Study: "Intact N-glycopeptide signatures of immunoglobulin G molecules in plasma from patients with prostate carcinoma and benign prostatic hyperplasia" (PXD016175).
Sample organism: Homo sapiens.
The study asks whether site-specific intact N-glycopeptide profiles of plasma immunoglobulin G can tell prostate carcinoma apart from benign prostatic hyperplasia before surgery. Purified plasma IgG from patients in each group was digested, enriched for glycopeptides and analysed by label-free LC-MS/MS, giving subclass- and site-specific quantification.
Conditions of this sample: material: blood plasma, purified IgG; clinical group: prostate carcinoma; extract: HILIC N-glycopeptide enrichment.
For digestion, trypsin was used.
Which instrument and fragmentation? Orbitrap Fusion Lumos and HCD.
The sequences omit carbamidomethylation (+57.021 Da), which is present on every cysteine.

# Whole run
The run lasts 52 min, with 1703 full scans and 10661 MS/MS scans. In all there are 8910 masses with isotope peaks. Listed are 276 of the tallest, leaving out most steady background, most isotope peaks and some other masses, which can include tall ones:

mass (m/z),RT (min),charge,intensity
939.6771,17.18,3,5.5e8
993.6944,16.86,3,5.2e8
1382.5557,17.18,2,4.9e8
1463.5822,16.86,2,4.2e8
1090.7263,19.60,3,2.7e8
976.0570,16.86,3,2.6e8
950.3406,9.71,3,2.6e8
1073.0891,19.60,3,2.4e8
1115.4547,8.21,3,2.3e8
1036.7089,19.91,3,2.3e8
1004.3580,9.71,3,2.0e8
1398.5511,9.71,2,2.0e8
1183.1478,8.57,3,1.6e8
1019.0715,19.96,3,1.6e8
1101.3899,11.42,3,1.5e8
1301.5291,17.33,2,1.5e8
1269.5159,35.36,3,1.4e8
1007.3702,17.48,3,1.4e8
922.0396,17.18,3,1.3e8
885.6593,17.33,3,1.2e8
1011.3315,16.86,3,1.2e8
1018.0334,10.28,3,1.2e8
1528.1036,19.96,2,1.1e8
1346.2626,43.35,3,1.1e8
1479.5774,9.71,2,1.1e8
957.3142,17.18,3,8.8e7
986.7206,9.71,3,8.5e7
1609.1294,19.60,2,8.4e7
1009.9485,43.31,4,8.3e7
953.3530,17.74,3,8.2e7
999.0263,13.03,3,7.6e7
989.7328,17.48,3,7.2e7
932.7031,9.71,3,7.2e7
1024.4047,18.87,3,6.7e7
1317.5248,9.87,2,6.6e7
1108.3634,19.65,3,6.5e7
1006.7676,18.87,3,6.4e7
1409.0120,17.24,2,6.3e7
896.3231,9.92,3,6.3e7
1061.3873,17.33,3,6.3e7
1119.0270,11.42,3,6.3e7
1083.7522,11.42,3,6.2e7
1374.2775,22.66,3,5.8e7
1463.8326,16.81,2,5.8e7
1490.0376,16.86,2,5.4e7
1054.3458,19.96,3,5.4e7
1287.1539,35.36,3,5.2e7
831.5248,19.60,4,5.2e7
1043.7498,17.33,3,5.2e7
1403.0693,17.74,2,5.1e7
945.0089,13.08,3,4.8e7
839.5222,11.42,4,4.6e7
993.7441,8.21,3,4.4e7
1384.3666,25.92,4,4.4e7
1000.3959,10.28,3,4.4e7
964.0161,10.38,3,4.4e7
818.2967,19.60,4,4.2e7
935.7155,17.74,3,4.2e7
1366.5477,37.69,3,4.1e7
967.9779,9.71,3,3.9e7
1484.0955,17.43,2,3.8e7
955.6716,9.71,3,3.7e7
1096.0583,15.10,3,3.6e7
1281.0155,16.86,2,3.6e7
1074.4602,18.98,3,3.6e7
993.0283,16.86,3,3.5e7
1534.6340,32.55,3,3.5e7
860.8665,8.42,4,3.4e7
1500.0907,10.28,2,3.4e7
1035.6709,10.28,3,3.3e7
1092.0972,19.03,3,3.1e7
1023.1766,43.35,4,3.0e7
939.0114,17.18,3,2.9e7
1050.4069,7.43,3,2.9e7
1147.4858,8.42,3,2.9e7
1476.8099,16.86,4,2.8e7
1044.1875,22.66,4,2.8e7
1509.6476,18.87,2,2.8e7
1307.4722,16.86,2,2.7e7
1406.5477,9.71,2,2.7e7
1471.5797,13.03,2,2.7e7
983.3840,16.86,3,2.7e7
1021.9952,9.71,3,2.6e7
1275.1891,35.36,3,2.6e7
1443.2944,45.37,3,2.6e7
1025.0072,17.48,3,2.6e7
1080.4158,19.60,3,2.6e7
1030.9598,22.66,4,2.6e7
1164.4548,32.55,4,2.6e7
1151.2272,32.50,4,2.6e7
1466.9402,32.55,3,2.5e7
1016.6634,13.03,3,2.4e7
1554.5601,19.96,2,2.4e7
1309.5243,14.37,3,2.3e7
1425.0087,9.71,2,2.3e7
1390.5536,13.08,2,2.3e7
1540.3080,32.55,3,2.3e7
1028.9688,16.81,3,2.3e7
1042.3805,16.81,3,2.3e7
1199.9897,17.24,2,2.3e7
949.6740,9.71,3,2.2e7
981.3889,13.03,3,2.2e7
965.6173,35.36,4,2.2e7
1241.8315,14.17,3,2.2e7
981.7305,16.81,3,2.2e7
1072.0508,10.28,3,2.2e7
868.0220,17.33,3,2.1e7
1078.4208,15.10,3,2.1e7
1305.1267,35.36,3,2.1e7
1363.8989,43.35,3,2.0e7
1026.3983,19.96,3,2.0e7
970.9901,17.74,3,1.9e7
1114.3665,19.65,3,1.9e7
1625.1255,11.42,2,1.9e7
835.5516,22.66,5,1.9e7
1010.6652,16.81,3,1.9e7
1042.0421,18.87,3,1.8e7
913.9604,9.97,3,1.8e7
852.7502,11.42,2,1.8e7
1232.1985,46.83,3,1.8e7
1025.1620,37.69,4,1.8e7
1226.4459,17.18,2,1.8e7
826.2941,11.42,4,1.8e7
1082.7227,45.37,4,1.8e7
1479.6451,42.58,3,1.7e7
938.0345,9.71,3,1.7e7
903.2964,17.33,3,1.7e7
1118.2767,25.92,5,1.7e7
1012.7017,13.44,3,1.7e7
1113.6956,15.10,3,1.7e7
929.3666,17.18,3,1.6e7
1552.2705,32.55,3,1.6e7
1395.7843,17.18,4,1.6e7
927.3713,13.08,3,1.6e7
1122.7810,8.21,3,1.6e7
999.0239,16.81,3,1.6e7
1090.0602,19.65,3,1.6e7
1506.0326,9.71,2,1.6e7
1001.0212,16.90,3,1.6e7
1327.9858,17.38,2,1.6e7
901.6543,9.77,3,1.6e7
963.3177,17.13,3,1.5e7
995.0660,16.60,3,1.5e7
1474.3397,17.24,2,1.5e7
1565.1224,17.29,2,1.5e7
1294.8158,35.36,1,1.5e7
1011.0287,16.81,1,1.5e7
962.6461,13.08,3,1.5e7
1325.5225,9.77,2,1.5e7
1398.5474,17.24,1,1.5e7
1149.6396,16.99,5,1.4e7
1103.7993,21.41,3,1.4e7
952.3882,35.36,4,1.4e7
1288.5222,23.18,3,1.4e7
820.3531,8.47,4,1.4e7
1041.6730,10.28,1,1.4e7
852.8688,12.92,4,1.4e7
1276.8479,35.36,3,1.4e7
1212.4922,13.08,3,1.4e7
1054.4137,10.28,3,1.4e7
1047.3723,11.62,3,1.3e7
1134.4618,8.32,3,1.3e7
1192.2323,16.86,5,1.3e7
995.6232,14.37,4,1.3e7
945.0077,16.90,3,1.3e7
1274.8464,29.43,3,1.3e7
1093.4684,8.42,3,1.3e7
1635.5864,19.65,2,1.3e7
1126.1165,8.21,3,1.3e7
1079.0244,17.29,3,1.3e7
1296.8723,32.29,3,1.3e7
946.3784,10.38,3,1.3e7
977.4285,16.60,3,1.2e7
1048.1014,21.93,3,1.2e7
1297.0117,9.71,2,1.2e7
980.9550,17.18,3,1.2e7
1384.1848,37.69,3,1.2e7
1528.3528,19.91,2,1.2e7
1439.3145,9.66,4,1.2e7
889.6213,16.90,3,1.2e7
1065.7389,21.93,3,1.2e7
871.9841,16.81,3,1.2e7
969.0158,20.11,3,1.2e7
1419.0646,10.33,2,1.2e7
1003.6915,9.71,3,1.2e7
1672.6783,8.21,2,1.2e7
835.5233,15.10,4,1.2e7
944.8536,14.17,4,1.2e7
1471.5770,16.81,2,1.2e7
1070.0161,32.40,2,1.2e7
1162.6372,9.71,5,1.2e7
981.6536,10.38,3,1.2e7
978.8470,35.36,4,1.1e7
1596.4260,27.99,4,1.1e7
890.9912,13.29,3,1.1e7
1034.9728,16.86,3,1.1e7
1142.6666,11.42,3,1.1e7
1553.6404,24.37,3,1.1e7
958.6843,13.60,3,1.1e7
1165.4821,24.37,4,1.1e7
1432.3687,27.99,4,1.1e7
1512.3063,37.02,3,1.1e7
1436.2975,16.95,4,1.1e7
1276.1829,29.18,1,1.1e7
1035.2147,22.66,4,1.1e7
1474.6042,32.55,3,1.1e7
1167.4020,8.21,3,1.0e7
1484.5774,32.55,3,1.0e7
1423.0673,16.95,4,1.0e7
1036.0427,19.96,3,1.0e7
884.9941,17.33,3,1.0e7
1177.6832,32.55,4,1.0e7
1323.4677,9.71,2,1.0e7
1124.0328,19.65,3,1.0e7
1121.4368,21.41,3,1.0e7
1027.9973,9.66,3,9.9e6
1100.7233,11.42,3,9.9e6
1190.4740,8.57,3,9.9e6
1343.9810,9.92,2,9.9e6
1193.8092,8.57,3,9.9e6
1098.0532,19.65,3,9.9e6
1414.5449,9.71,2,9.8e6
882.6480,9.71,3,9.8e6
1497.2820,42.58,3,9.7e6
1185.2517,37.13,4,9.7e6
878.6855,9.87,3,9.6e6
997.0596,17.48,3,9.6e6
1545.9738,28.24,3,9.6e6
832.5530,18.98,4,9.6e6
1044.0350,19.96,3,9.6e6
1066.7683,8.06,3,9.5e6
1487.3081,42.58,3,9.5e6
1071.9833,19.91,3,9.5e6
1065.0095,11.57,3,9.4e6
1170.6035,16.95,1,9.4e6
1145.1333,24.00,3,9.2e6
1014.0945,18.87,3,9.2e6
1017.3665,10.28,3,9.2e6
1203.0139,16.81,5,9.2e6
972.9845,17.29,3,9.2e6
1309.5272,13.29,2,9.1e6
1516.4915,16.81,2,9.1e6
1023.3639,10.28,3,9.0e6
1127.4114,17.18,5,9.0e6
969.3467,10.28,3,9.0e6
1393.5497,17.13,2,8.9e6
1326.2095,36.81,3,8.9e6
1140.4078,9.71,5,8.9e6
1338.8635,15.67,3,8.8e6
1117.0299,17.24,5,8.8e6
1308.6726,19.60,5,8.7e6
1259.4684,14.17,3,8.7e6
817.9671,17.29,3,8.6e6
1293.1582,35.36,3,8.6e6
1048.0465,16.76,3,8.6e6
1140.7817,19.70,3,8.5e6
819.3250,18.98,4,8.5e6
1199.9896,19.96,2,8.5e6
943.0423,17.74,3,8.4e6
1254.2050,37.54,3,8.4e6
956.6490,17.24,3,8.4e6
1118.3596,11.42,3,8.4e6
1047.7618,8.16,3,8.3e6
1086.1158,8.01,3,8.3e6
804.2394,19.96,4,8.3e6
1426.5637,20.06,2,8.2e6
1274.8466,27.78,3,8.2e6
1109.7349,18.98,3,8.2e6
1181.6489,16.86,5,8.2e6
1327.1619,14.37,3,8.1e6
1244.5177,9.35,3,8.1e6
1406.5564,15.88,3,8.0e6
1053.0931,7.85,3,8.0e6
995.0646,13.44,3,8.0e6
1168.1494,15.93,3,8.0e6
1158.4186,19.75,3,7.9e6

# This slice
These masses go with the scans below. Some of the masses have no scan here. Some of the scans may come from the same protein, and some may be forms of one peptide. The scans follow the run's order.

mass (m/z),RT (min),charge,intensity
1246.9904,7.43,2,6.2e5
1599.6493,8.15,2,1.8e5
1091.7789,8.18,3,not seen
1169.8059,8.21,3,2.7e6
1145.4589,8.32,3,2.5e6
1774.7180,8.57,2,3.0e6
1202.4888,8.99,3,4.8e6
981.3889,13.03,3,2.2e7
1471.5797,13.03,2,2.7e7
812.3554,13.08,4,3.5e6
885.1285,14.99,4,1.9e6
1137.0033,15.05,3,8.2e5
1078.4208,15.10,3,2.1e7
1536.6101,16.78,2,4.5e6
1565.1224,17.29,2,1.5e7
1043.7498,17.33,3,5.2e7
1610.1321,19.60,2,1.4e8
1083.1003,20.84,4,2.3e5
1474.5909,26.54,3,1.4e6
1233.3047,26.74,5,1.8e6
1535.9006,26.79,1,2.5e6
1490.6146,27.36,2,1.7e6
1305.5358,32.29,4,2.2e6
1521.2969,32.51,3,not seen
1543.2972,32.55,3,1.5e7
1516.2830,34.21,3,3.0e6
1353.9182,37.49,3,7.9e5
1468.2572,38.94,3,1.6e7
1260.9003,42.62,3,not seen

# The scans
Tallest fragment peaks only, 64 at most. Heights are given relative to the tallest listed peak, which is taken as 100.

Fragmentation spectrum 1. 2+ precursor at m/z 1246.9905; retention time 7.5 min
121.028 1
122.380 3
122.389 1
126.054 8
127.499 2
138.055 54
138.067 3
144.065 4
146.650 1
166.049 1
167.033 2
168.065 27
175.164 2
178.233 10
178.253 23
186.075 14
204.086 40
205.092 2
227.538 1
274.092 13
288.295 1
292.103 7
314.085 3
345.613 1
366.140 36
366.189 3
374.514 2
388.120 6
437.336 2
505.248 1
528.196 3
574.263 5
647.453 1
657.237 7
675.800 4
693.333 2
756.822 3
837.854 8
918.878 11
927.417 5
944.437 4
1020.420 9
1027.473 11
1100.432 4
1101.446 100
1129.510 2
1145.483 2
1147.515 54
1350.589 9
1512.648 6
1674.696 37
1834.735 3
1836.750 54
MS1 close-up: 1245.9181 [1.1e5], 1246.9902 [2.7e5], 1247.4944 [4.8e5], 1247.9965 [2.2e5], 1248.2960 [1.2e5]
Annotation:
- 505.248: y4
- 693.333: y6 +ST
- 138.055: ox HexNAc fragment
- 144.065: ox HexNAc fragment
- 168.065: ox HexNAc-2H2O
- 186.075: ox HexNAc-H2O
- 204.086: ox HexNAc
- 274.092: ox NeuAc-H2O
- 292.103: ox NeuAc
- 366.140: ox HexHexNAc
- 528.196: ox Hex2HexNAc
- 574.263: Y1 2+
- 657.237: ox HexHexNAcNeuAc
- 675.800: Y2 2+
- 756.822: Y3 2+
- 837.854: Y4 2+
- 918.878: Y5 2+
- 944.437: Y0
- 1147.515: Y1
- 1350.589: Y2
- 1512.648: Y3
- 1674.696: Y4
- 1836.750: Y5
- 205.092: ox HexNAc 13C
Peptide: HN(HexNAc3Hex4NeuAc1)STGCLR (90%)

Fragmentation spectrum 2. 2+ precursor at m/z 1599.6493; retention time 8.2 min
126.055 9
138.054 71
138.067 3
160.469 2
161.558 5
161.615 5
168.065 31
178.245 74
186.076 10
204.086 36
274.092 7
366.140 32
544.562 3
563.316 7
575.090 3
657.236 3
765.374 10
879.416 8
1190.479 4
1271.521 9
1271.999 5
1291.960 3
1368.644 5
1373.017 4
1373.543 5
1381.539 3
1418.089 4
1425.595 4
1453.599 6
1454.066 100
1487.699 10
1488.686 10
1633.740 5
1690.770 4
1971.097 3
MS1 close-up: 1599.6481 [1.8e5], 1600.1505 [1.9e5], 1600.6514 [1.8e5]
Annotation:
- 563.316: y5
- 765.374: y7 +SD
- 879.416: y8 +N
- 138.054: ox HexNAc fragment
- 168.065: ox HexNAc-2H2O
- 186.076: ox HexNAc-H2O
- 204.086: ox HexNAc
- 274.092: ox NeuAc-H2O
- 366.140: ox HexHexNAc
- 657.236: ox HexHexNAcNeuAc
- 1487.699: Y1
- 1690.770: Y2
Peptide: YKNNSDISSTR carrying about 1914 Da of N-glycan of unsettled composition (90%)

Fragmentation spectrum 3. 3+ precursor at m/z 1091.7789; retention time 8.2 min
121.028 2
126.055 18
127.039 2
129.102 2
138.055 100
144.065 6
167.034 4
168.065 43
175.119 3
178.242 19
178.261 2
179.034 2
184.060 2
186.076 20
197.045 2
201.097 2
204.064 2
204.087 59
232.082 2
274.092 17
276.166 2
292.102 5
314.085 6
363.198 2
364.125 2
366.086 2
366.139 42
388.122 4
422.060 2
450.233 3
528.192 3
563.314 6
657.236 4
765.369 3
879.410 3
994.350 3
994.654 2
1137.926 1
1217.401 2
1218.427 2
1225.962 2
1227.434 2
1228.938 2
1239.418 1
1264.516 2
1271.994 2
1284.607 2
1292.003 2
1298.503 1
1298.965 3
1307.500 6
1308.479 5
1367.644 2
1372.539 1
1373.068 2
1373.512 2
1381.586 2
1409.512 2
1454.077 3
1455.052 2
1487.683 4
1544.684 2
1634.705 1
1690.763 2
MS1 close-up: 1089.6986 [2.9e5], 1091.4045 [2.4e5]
Annotation:
- 175.119: y1 +R
- 276.166: y2 +T
- 363.198: y3 +S
- 450.233: y4 +S
- 563.314: y5 +I
- 765.369: y7 +SD
- 879.410: y8 +N
- 138.055: ox HexNAc fragment
- 144.065: ox HexNAc fragment
- 168.065: ox HexNAc-2H2O
- 186.076: ox HexNAc-H2O
- 204.087: ox HexNAc
- 366.139: ox HexHexNAc
- 528.192: ox Hex2HexNAc
- 1284.607: Y0
- 1487.683: Y1
- 1690.763: Y2
Peptide: YKNNSDISSTR, glycosylated (about 1988 Da of glycan, composition uncertain), taking the precursor as the M+1 isotope peak (90%)

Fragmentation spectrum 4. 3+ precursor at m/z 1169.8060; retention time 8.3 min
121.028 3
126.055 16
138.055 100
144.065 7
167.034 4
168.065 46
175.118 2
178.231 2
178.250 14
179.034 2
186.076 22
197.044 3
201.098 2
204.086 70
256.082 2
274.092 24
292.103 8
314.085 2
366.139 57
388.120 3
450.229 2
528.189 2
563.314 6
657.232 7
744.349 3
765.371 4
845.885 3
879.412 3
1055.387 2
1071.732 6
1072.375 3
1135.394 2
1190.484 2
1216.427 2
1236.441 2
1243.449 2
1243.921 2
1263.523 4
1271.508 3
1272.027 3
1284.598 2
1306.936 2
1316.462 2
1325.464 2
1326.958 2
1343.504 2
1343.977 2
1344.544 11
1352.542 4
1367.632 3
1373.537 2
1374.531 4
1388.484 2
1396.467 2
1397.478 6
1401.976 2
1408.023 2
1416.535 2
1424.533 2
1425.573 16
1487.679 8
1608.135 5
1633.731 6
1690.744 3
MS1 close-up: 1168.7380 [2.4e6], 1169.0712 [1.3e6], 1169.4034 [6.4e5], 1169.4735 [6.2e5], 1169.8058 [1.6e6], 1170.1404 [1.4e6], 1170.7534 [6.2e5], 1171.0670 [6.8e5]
Annotation:
- 175.118: y1 +R
- 450.229: y4 +SST
- 563.314: y5 +I
- 765.371: y7 +SD
- 879.412: y8 +N
- 138.055: ox HexNAc fragment
- 144.065: ox HexNAc fragment
- 168.065: ox HexNAc-2H2O
- 186.076: ox HexNAc-H2O
- 204.086: ox HexNAc
- 274.092: ox NeuAc-H2O
- 292.103: ox NeuAc
- 366.139: ox HexHexNAc
- 528.189: ox Hex2HexNAc
- 657.232: ox HexHexNAcNeuAc
- 744.349: Y1 2+
- 845.885: Y2 2+
- 1487.679: Y1
Peptide: YKN(HexNAc4Hex6Fuc1NeuAc1)NSDISSTR via the M+1 peak (90%)

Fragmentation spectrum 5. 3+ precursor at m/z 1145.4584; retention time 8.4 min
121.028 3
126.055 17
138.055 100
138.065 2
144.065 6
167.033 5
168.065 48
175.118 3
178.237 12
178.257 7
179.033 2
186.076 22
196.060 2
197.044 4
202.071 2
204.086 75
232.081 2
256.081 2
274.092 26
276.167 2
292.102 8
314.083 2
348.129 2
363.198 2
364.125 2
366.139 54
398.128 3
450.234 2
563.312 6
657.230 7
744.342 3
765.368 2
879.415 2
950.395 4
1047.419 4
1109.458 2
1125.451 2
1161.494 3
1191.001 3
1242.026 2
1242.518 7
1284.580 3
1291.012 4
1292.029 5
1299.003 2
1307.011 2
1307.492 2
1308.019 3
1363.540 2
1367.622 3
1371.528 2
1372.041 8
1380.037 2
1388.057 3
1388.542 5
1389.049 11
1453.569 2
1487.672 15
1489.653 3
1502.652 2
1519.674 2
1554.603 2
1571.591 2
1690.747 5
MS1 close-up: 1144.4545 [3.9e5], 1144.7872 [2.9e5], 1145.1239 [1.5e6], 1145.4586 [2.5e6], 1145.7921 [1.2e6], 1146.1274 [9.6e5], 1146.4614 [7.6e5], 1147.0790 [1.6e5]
Annotation: none made
Peptide: unidentified

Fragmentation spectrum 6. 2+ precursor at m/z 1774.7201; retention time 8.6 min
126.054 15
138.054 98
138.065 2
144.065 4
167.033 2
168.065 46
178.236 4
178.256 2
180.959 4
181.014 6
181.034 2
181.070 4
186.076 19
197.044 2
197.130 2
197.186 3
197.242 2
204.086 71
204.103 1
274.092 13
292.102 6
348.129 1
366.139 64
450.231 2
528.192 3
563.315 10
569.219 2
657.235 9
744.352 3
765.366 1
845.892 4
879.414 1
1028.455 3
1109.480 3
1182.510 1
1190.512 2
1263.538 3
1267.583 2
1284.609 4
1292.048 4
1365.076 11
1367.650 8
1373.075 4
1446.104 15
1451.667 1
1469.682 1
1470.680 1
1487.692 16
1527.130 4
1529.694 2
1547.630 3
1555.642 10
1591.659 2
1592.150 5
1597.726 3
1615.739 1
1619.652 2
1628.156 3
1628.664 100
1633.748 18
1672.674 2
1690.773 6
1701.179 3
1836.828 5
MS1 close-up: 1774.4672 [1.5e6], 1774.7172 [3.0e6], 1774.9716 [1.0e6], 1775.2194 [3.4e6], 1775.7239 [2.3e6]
Annotation:
- 450.231: y4
- 563.315: y5 +I
- 765.366: y7 +SD
- 879.414: y8 +N
- 138.054: ox HexNAc fragment
- 144.065: ox HexNAc fragment
- 168.065: ox HexNAc-2H2O
- 186.076: ox HexNAc-H2O
- 204.086: ox HexNAc
- 274.092: ox NeuAc-H2O
- 292.102: ox NeuAc
- 366.139: ox HexHexNAc
- 528.192: ox Hex2HexNAc
- 657.235: ox HexHexNAcNeuAc
- 744.352: Y1 2+
- 845.892: Y2 2+
- 1284.609: Y0
- 1487.692: Y1
- 1633.748: Y1+Fuc
- 1690.773: Y2
- 1836.828: Y2+Fuc
Peptide: YKN(HexNAc5Hex5Fuc1NeuAc1)NSDISSTR via the M+1 peak (90%)

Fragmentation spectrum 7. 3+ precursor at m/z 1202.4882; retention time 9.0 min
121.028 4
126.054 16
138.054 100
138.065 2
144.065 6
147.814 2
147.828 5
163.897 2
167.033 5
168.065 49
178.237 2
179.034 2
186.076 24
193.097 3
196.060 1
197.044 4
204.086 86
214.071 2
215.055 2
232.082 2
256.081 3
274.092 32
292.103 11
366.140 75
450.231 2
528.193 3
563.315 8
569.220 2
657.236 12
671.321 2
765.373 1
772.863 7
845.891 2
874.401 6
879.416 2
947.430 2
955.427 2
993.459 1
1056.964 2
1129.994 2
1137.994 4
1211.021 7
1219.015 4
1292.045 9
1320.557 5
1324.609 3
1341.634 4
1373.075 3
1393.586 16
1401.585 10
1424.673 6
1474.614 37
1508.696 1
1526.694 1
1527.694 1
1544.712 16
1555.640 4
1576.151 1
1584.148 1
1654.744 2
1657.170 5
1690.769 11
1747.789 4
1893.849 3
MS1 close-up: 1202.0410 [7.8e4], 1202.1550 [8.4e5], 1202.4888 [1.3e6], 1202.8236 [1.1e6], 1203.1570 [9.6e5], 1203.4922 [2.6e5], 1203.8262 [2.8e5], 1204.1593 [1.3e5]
Annotation: none made
Peptide: no peptide assigned

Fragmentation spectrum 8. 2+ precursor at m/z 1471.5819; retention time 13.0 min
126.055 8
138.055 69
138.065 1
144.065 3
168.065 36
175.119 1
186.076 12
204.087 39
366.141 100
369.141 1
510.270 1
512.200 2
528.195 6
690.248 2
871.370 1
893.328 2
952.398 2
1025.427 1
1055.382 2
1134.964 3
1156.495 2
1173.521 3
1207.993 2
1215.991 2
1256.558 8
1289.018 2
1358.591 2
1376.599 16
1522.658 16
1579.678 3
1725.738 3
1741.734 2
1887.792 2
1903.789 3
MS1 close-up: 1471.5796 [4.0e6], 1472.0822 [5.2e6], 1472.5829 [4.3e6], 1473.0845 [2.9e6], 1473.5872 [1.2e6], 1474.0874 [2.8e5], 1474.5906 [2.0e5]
Annotation:
- 175.119: y1 +R
- 510.270: y4 +STF
- 369.141: b3-H2O
- 138.055: ox HexNAc fragment
- 144.065: ox HexNAc fragment
- 168.065: ox HexNAc-2H2O
- 186.076: ox HexNAc-H2O
- 204.087: ox HexNAc
- 366.141: ox HexHexNAc
- 512.200: ox HexHexNAcFuc
- 528.195: ox Hex2HexNAc
- 871.370: Y3 2+
- 952.398: Y4 2+
- 1173.521: Y0
- 1376.599: Y1
- 1522.658: Y1+Fuc
- 1579.678: Y2
- 1725.738: Y2+Fuc
- 1741.734: Y3
- 1903.789: Y4
Peptide: EEQYN(HexNAc4Hex5Fuc1)STFR (90%)

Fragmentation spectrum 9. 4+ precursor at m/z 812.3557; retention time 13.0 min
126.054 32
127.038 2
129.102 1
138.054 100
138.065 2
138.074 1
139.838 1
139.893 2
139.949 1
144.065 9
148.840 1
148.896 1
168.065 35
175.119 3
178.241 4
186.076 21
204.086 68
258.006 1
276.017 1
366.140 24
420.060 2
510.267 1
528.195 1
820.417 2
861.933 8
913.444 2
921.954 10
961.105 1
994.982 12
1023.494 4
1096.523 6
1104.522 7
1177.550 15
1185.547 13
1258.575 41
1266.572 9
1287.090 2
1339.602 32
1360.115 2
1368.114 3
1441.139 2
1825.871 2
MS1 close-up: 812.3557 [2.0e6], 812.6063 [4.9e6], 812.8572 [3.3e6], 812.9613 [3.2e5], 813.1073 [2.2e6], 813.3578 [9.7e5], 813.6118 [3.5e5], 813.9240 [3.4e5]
Annotation: none made
Peptide: none found

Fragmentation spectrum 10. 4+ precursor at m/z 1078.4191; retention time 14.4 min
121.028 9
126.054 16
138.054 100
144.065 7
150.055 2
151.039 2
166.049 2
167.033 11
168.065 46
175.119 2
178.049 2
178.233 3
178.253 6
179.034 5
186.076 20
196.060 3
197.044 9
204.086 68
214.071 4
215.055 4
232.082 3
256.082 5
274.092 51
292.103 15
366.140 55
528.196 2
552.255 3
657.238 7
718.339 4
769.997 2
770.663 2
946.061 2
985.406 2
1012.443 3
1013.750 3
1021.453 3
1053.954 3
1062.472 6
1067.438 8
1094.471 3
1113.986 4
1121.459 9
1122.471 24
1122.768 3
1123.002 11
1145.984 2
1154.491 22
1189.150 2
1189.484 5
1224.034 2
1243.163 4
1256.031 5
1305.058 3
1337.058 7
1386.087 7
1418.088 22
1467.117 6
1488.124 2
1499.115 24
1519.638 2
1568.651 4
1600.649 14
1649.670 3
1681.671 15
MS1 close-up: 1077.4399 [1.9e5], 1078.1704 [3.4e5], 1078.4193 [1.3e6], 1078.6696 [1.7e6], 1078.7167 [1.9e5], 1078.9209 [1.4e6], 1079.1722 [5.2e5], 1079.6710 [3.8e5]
Annotation: none made
Peptide: no peptide assigned

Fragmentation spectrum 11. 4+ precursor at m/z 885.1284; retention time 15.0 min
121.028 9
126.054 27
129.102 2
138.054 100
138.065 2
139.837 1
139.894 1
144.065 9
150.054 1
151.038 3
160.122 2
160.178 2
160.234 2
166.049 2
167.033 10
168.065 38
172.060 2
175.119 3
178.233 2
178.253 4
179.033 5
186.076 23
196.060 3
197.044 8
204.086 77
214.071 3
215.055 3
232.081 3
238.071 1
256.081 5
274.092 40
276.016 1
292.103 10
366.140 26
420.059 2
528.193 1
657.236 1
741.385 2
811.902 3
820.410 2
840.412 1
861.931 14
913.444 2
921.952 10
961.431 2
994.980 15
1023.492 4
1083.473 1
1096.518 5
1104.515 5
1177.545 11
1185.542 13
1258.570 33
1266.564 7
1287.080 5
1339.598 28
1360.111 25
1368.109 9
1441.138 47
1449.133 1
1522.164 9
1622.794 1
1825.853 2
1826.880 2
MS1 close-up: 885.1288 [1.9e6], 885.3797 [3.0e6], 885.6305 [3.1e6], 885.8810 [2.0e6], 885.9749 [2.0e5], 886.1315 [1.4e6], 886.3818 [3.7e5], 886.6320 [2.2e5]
Annotation: none made
Peptide: not identified

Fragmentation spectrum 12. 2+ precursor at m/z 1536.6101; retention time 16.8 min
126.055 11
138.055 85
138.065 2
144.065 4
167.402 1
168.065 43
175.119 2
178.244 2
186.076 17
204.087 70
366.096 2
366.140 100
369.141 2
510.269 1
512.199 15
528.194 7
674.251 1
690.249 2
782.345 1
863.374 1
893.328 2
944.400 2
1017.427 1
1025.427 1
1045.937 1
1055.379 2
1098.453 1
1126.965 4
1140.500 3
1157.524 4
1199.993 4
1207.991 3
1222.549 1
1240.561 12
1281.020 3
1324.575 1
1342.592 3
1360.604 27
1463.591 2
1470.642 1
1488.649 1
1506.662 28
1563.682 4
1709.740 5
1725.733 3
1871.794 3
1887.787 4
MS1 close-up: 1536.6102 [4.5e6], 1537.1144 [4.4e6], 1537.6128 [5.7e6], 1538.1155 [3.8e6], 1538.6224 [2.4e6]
Annotation:
- 175.119: y1 +R
- 510.269: y4 +STF
- 369.141: b3-H2O
- 138.055: ox HexNAc fragment
- 144.065: ox HexNAc fragment
- 168.065: ox HexNAc-2H2O
- 186.076: ox HexNAc-H2O
- 204.087: ox HexNAc
- 366.140: ox HexHexNAc
- 512.199: ox HexHexNAcFuc
- 528.194: ox Hex2HexNAc
- 782.345: Y2 2+
- 863.374: Y3 2+
- 944.400: Y4 2+
- 1025.427: Y5 2+
- 1157.524: Y0
- 1360.604: Y1
- 1506.662: Y1+Fuc
- 1563.682: Y2
- 1709.740: Y2+Fuc
- 1725.733: Y3
- 1887.787: Y4
Peptide: EEQFNSTFR plus an N-glycan near 1915 Da; its composition is open (90%)

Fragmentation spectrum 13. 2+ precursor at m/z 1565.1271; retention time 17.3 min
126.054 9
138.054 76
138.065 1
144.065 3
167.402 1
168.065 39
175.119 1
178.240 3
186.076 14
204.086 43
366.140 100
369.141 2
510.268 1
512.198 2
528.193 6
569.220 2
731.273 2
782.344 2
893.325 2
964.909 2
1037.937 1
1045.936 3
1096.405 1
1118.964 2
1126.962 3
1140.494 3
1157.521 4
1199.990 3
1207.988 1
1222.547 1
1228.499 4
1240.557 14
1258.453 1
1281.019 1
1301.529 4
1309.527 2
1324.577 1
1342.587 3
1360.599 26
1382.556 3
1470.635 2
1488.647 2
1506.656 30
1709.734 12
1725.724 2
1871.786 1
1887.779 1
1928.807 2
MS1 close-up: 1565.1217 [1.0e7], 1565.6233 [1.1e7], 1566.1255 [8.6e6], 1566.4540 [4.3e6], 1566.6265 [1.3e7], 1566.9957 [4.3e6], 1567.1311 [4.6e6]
Annotation:
- 175.119: y1 +R
- 510.268: y4 +STF
- 369.141: b3-H2O
- 138.054: ox HexNAc fragment
- 144.065: ox HexNAc fragment
- 168.065: ox HexNAc-2H2O
- 186.076: ox HexNAc-H2O
- 204.086: ox HexNAc
- 366.140: ox HexHexNAc
- 512.198: ox HexHexNAcFuc
- 528.193: ox Hex2HexNAc
- 782.344: Y2 2+
- 1157.521: Y0
- 1360.599: Y1
- 1506.656: Y1+Fuc
- 1709.734: Y2+Fuc
- 1725.724: Y3
- 1887.779: Y4
Peptide: EEQFN(HexNAc5Hex5Fuc1)STFR (90%)

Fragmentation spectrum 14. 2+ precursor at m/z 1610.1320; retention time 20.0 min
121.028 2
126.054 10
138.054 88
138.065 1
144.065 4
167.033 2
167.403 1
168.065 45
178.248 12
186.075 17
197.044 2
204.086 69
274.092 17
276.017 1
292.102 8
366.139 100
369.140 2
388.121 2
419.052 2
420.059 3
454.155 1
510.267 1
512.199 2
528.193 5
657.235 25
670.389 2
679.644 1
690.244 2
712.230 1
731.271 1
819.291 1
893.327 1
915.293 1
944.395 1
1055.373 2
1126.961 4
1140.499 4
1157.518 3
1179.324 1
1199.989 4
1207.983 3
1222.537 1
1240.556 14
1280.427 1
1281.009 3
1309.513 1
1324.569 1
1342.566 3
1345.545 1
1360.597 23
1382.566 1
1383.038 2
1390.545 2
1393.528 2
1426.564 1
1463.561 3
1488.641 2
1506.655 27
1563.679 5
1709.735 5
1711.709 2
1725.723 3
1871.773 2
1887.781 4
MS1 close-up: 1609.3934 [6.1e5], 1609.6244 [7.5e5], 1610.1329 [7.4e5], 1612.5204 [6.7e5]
Annotation: none made
Peptide: unknown

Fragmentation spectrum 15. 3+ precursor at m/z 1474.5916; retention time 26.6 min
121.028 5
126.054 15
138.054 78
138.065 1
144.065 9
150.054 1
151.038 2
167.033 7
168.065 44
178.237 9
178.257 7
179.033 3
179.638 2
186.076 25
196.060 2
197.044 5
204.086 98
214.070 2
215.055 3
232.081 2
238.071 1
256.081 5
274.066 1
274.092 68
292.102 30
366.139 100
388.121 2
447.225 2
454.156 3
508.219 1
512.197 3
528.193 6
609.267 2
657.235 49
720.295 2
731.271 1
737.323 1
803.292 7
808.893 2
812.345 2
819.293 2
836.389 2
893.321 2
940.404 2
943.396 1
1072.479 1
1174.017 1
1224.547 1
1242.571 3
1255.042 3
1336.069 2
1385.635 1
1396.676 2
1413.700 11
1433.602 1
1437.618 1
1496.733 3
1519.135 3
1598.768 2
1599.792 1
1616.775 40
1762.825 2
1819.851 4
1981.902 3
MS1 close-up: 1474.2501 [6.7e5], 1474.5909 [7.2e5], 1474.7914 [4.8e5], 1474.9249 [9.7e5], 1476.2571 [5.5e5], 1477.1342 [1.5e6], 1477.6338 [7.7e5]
Annotation:
- 508.219: y4
- 609.267: y5 +T
- 737.323: y6 +Q
- 836.389: y7 +V
- 720.295: y6-NH3
- 447.225: b4-H2O
- 138.054: ox HexNAc fragment
- 144.065: ox HexNAc fragment
- 168.065: ox HexNAc-2H2O
- 186.076: ox HexNAc-H2O
- 204.086: ox HexNAc
- 274.092: ox NeuAc-H2O
- 292.102: ox NeuAc
- 366.139: ox HexHexNAc
- 512.197: ox HexHexNAcFuc
- 528.193: ox Hex2HexNAc
- 657.235: ox HexHexNAcNeuAc
- 808.893: Y1 2+
- 1072.479: Y4 2+
- 1413.700: Y0
- 1616.775: Y1
- 1762.825: Y1+Fuc
- 1819.851: Y2
- 1981.902: Y3
Peptide: ITYSIVQTN(HexNAc5Hex6Fuc1NeuAc3)CSK via the M+1 peak (90%)

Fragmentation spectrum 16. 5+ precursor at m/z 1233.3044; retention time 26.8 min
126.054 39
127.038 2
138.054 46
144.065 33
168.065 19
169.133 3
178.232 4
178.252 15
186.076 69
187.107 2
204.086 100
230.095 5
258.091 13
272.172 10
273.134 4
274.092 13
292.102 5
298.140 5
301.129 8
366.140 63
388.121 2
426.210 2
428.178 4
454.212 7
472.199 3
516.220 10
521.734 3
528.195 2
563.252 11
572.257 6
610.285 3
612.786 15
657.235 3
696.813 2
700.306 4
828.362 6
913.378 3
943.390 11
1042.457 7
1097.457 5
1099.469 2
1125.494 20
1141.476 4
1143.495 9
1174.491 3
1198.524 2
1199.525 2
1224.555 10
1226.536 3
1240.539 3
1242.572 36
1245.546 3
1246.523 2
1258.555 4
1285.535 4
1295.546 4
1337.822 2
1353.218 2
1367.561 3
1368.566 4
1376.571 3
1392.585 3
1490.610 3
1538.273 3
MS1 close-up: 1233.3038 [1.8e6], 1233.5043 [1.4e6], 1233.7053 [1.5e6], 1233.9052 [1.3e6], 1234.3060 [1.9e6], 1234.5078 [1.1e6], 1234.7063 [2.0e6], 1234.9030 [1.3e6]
Annotation: none made
Peptide: no confident match

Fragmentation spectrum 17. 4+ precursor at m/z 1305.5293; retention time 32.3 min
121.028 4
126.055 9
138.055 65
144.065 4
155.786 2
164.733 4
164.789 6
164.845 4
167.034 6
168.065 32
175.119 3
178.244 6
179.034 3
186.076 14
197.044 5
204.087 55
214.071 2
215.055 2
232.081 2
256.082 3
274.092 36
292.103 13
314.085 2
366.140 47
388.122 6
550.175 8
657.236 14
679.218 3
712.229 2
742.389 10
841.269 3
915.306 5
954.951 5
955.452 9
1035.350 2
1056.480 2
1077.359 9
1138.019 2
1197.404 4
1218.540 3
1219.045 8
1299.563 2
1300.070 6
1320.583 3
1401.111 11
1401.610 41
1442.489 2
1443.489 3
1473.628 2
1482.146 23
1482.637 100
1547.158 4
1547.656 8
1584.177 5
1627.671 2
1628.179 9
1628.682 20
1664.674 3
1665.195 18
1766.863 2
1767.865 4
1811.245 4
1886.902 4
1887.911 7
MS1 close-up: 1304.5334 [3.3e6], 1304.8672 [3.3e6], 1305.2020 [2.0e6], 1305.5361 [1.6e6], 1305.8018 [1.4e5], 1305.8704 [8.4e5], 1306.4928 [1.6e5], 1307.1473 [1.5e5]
Annotation: none made
Peptide: none found

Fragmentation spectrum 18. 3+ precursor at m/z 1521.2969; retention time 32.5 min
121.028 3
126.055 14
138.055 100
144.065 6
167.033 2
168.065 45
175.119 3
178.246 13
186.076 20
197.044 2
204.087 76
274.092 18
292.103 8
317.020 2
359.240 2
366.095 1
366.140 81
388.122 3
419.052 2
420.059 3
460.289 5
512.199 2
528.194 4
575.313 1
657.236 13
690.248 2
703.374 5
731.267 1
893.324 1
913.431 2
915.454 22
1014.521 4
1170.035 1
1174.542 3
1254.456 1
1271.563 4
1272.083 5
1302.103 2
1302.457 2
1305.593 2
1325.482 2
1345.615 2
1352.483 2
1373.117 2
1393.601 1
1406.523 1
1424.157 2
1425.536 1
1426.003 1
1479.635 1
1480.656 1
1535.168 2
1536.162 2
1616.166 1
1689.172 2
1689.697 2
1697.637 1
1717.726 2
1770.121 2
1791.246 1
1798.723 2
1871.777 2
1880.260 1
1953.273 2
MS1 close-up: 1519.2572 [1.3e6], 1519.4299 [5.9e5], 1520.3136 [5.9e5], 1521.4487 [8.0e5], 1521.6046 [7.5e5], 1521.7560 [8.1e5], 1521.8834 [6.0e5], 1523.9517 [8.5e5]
Annotation:
- 175.119: y1 +R
- 359.240: y3 +AI
- 460.289: y4 +T
- 575.313: y5 +D
- 703.374: y6 +Q
- 915.454: y8 +PD
- 1014.521: y9 +V
- 1174.542: y10 +C
- 1305.593: y11 +M
- 138.055: ox HexNAc fragment
- 144.065: ox HexNAc fragment
- 168.065: ox HexNAc-2H2O
- 186.076: ox HexNAc-H2O
- 204.087: ox HexNAc
- 274.092: ox NeuAc-H2O
- 292.103: ox NeuAc
- 366.140: ox HexHexNAc
- 512.199: ox HexHexNAcFuc
- 528.194: ox Hex2HexNAc
- 657.236: ox HexHexNAcNeuAc
- 1170.035: Y0 2+
- 1373.117: Y2 2+
- 1535.168: Y4 2+
Peptide: GLTFQQN(HexNAc4Hex6Fuc1NeuAc1)ASSMCVPDQDTAIR via the M+1 peak (90%)

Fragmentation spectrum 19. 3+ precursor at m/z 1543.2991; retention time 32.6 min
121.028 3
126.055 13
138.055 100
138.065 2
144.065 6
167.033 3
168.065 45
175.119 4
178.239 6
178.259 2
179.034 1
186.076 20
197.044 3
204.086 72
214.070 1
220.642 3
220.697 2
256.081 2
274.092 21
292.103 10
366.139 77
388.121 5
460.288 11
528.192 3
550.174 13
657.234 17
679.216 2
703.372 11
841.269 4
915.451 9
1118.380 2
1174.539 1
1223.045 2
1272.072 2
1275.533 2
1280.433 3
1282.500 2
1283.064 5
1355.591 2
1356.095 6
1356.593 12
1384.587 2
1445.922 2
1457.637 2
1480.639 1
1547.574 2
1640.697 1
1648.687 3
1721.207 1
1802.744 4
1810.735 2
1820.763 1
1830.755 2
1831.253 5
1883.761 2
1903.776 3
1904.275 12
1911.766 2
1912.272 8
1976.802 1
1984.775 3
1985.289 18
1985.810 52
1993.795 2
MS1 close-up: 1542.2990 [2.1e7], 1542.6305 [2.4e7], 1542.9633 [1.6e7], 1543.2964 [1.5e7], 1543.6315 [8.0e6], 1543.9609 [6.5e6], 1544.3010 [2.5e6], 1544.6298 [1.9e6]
Annotation: none made
Peptide: no reliable match

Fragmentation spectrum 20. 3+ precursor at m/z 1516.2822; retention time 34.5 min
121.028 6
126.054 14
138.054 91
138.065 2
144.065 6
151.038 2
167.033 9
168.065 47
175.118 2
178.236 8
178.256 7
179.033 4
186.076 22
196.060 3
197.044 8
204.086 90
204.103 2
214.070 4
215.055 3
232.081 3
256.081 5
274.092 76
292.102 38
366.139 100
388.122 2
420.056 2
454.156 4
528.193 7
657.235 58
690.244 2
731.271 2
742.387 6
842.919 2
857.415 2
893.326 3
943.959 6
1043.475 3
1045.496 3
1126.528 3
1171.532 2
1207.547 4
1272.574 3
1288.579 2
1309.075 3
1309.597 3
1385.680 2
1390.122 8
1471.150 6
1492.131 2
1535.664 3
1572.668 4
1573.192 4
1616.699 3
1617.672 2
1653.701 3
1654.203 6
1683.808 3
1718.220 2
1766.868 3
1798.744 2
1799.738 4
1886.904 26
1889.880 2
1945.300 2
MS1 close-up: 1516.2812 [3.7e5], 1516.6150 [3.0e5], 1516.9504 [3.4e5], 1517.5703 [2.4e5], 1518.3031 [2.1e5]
Annotation:
- 175.118: y1 +R
- 742.387: y5
- 857.415: y6 +D
- 1043.475: y8 +GE
- 1171.532: y9 +Q
- 1272.574: y10 +T
- 1385.680: y11 +L
- 138.054: ox HexNAc fragment
- 144.065: ox HexNAc fragment
- 168.065: ox HexNAc-2H2O
- 186.076: ox HexNAc-H2O
- 204.086: ox HexNAc
- 274.092: ox NeuAc-H2O
- 292.102: ox NeuAc
- 366.139: ox HexHexNAc
- 528.193: ox Hex2HexNAc
- 657.235: ox HexHexNAcNeuAc
- 943.959: Y1 2+
- 1045.496: Y2 2+
- 1126.528: Y3 2+
- 1207.547: Y4 2+
- 1288.579: Y5 2+
- 1683.808: Y0
- 1886.904: Y1
Peptide: LAN(HexNAc5Hex6NeuAc3)LTQGEDQYYLR via the M+2 peak (90%)

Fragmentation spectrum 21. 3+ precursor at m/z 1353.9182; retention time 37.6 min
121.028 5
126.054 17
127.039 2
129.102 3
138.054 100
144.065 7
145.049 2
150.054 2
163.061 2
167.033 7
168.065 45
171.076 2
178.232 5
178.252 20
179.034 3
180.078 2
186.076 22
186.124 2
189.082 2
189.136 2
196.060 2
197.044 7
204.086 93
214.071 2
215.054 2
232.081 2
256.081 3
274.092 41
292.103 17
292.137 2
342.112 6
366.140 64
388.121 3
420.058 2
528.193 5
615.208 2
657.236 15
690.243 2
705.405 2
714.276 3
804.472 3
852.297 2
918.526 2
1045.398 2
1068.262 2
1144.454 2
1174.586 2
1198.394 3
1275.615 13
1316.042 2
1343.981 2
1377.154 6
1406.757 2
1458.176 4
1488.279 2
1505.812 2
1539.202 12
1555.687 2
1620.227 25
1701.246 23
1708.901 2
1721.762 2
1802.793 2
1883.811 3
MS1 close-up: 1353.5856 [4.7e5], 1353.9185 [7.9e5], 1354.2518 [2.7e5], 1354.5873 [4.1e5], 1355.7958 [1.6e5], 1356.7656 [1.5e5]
Annotation:
- 342.112: y2 +CY
- 615.208: y5 +DGT
- 714.276: y6 +V
- 1045.398: y9 +MAE
- 705.405: b7
- 804.472: b8 +V
- 138.054: ox HexNAc fragment
- 144.065: ox HexNAc fragment
- 168.065: ox HexNAc-2H2O
- 186.076: ox HexNAc-H2O
- 204.086: ox HexNAc
- 274.092: ox NeuAc-H2O
- 292.103: ox NeuAc
- 366.140: ox HexHexNAc
- 528.193: ox Hex2HexNAc
- 657.236: ox HexHexNAcNeuAc
- 1275.615: Y1 2+
- 1377.154: Y2 2+
- 1458.176: Y3 2+
- 1539.202: Y4 2+
- 1620.227: Y5 2+
- 186.124: int(GK)
Peptide: LAGKPTHVN(HexNAc3Hex5NeuAc1)VSVVMAEVDGTCY via the M+2 peak (90%)

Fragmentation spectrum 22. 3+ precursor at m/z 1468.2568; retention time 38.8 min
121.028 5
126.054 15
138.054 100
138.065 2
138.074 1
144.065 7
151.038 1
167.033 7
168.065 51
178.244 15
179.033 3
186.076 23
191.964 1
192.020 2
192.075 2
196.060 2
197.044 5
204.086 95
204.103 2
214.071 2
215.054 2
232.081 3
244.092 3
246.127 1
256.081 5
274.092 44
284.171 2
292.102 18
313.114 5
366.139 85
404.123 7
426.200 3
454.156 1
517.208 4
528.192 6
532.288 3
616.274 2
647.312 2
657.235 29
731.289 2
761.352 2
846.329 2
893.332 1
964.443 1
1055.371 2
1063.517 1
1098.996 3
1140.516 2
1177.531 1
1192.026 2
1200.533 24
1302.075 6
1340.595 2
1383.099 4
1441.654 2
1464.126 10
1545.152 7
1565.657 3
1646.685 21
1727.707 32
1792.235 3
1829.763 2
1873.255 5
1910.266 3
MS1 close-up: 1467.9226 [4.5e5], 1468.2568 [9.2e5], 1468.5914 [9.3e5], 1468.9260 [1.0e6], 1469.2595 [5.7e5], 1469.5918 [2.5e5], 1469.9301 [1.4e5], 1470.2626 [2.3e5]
Annotation:
- 284.171: y2 +HK
- 532.288: y4 +TF
- 647.312: y5 +D
- 761.352: y6 +N
- 244.092: b2 +DQ
- 404.123: b3 +C
- 517.208: b4 +I
- 616.274: b5 +V
- 846.329: b7 +DD
- 138.054: ox HexNAc fragment
- 144.065: ox HexNAc fragment
- 168.065: ox HexNAc-2H2O
- 186.076: ox HexNAc-H2O
- 204.086: ox HexNAc
- 274.092: ox NeuAc-H2O
- 292.102: ox NeuAc
- 366.139: ox HexHexNAc
- 528.192: ox Hex2HexNAc
- 657.235: ox HexHexNAcNeuAc
- 1098.996: Y0 2+
- 1200.533: Y1 2+
- 1302.075: Y2 2+
- 1383.099: Y3 2+
- 1464.126: Y4 2+
- 1545.152: Y5 2+
Peptide: DQCIVDDITYNVN(HexNAc4Hex5NeuAc2)DTFHK via the M+1 peak (90%)

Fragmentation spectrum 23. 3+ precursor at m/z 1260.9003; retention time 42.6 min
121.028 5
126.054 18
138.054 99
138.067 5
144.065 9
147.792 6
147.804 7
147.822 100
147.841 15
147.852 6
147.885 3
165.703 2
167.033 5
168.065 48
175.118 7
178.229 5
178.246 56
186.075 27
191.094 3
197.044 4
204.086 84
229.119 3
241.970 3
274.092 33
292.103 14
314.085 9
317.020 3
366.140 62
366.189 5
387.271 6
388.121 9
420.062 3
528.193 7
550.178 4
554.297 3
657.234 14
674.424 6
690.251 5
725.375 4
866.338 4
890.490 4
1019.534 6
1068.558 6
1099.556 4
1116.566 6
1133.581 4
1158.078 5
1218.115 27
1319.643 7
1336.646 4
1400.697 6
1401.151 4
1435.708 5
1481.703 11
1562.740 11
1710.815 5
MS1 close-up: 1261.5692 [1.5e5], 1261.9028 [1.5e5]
Annotation:
- 175.118: y1 +R
- 387.271: y3 +LV
- 674.424: y6 +STV
- 890.490: y8 +TD
- 1019.534: y9 +E
- 1133.581: y10 +N
- 229.119: b2 +LD
- 725.375: b7
- 1116.566: y10-NH3
- 138.054: ox HexNAc fragment
- 144.065: ox HexNAc fragment
- 168.065: ox HexNAc-2H2O
- 186.075: ox HexNAc-H2O
- 204.086: ox HexNAc
- 274.092: ox NeuAc-H2O
- 292.103: ox NeuAc
- 366.140: ox HexHexNAc
- 528.193: ox Hex2HexNAc
- 657.234: ox HexHexNAcNeuAc
- 1218.115: Y1 2+
- 1319.643: Y2 2+
- 1400.697: Y3 2+
- 1481.703: Y4 2+
- 1562.740: Y5 2+
- 554.297: int(PTNLQ)
Peptide: LDAPTNLQFVN(HexNAc3Hex4NeuAc1)ETDSTVLVR (90%)

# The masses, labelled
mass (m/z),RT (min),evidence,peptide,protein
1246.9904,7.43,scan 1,HN(HexNAc3Hex4NeuAc1)STGCLR,CLU
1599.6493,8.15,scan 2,YKNNSDISSTR carrying about 1914 Da of N-glycan of unsettled composition,IGHM
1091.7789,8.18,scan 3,"YKNNSDISSTR plus an N-glycan near 1988 Da; its composition is open, taking the precursor as the M+1 isotope peak",IGHM
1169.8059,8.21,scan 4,YKN(HexNAc4Hex6Fuc1NeuAc1)NSDISSTR via the M+1 peak,IGHM
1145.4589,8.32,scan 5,unassigned,-
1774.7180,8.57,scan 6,YKN(HexNAc5Hex5Fuc1NeuAc1)NSDISSTR via the M+1 peak,IGHM
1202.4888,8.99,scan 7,unassigned,-
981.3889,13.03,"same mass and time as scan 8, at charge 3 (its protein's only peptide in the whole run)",EEQYN(HexNAc4Hex5Fuc1)STFR,IGHG3 (rests on one peptide)
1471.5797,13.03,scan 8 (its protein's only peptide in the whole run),EEQYN(HexNAc4Hex5Fuc1)STFR,IGHG3 (rests on one peptide)
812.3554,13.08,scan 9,unassigned,-
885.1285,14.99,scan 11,unassigned,-
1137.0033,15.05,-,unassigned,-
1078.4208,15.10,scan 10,unassigned,-
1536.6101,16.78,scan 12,"EEQFNSTFR with an N-glycan of about 1915 Da, composition not settled",IGHG2
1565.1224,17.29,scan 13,EEQFN(HexNAc5Hex5Fuc1)STFR,IGHG2
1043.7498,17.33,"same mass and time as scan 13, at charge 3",EEQFN(HexNAc5Hex5Fuc1)STFR,IGHG2
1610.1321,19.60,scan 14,unassigned,-
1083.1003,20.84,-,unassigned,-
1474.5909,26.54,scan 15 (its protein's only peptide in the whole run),ITYSIVQTN(HexNAc5Hex6Fuc1NeuAc3)CSK via the M+1 peak,KNG1 (rests on one peptide)
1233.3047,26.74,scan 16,unassigned,-
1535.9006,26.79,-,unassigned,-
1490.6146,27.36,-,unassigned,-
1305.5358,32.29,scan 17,unassigned,-
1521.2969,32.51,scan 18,GLTFQQN(HexNAc4Hex6Fuc1NeuAc1)ASSMCVPDQDTAIR via the M+1 peak,IGHM (or a close relative)
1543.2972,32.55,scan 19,unassigned,-
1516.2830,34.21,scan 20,LAN(HexNAc5Hex6NeuAc3)LTQGEDQYYLR via the M+2 peak,CLU
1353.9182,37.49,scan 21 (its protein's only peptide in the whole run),LAGKPTHVN(HexNAc3Hex5NeuAc1)VSVVMAEVDGTCY via the M+2 peak,IGHA1 (rests on one peptide)
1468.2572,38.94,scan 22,DQCIVDDITYNVN(HexNAc4Hex5NeuAc2)DTFHK via the M+1 peak,FN1
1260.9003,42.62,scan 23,LDAPTNLQFVN(HexNAc3Hex4NeuAc1)ETDSTVLVR,FN1

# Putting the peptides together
- Scans 1 and 20: 2 peptides of Clusterin (CLU, P10909). These scans cover residues 290-297 and 372-385 of its 449 residues.
- Scans 2, 3, 4, 6 and 18: 2 peptides of Immunoglobulin heavy constant mu (IGHM, P01871). These scans cover residues 44-54 and 203-223 of its 474 residues. 1 of the peptides could also come from a close relative.
- Scans 22 and 23: 2 peptides of Fibronectin (FN1, P02751). These scans cover residues 516-533 and 997-1016 of its 2477 residues.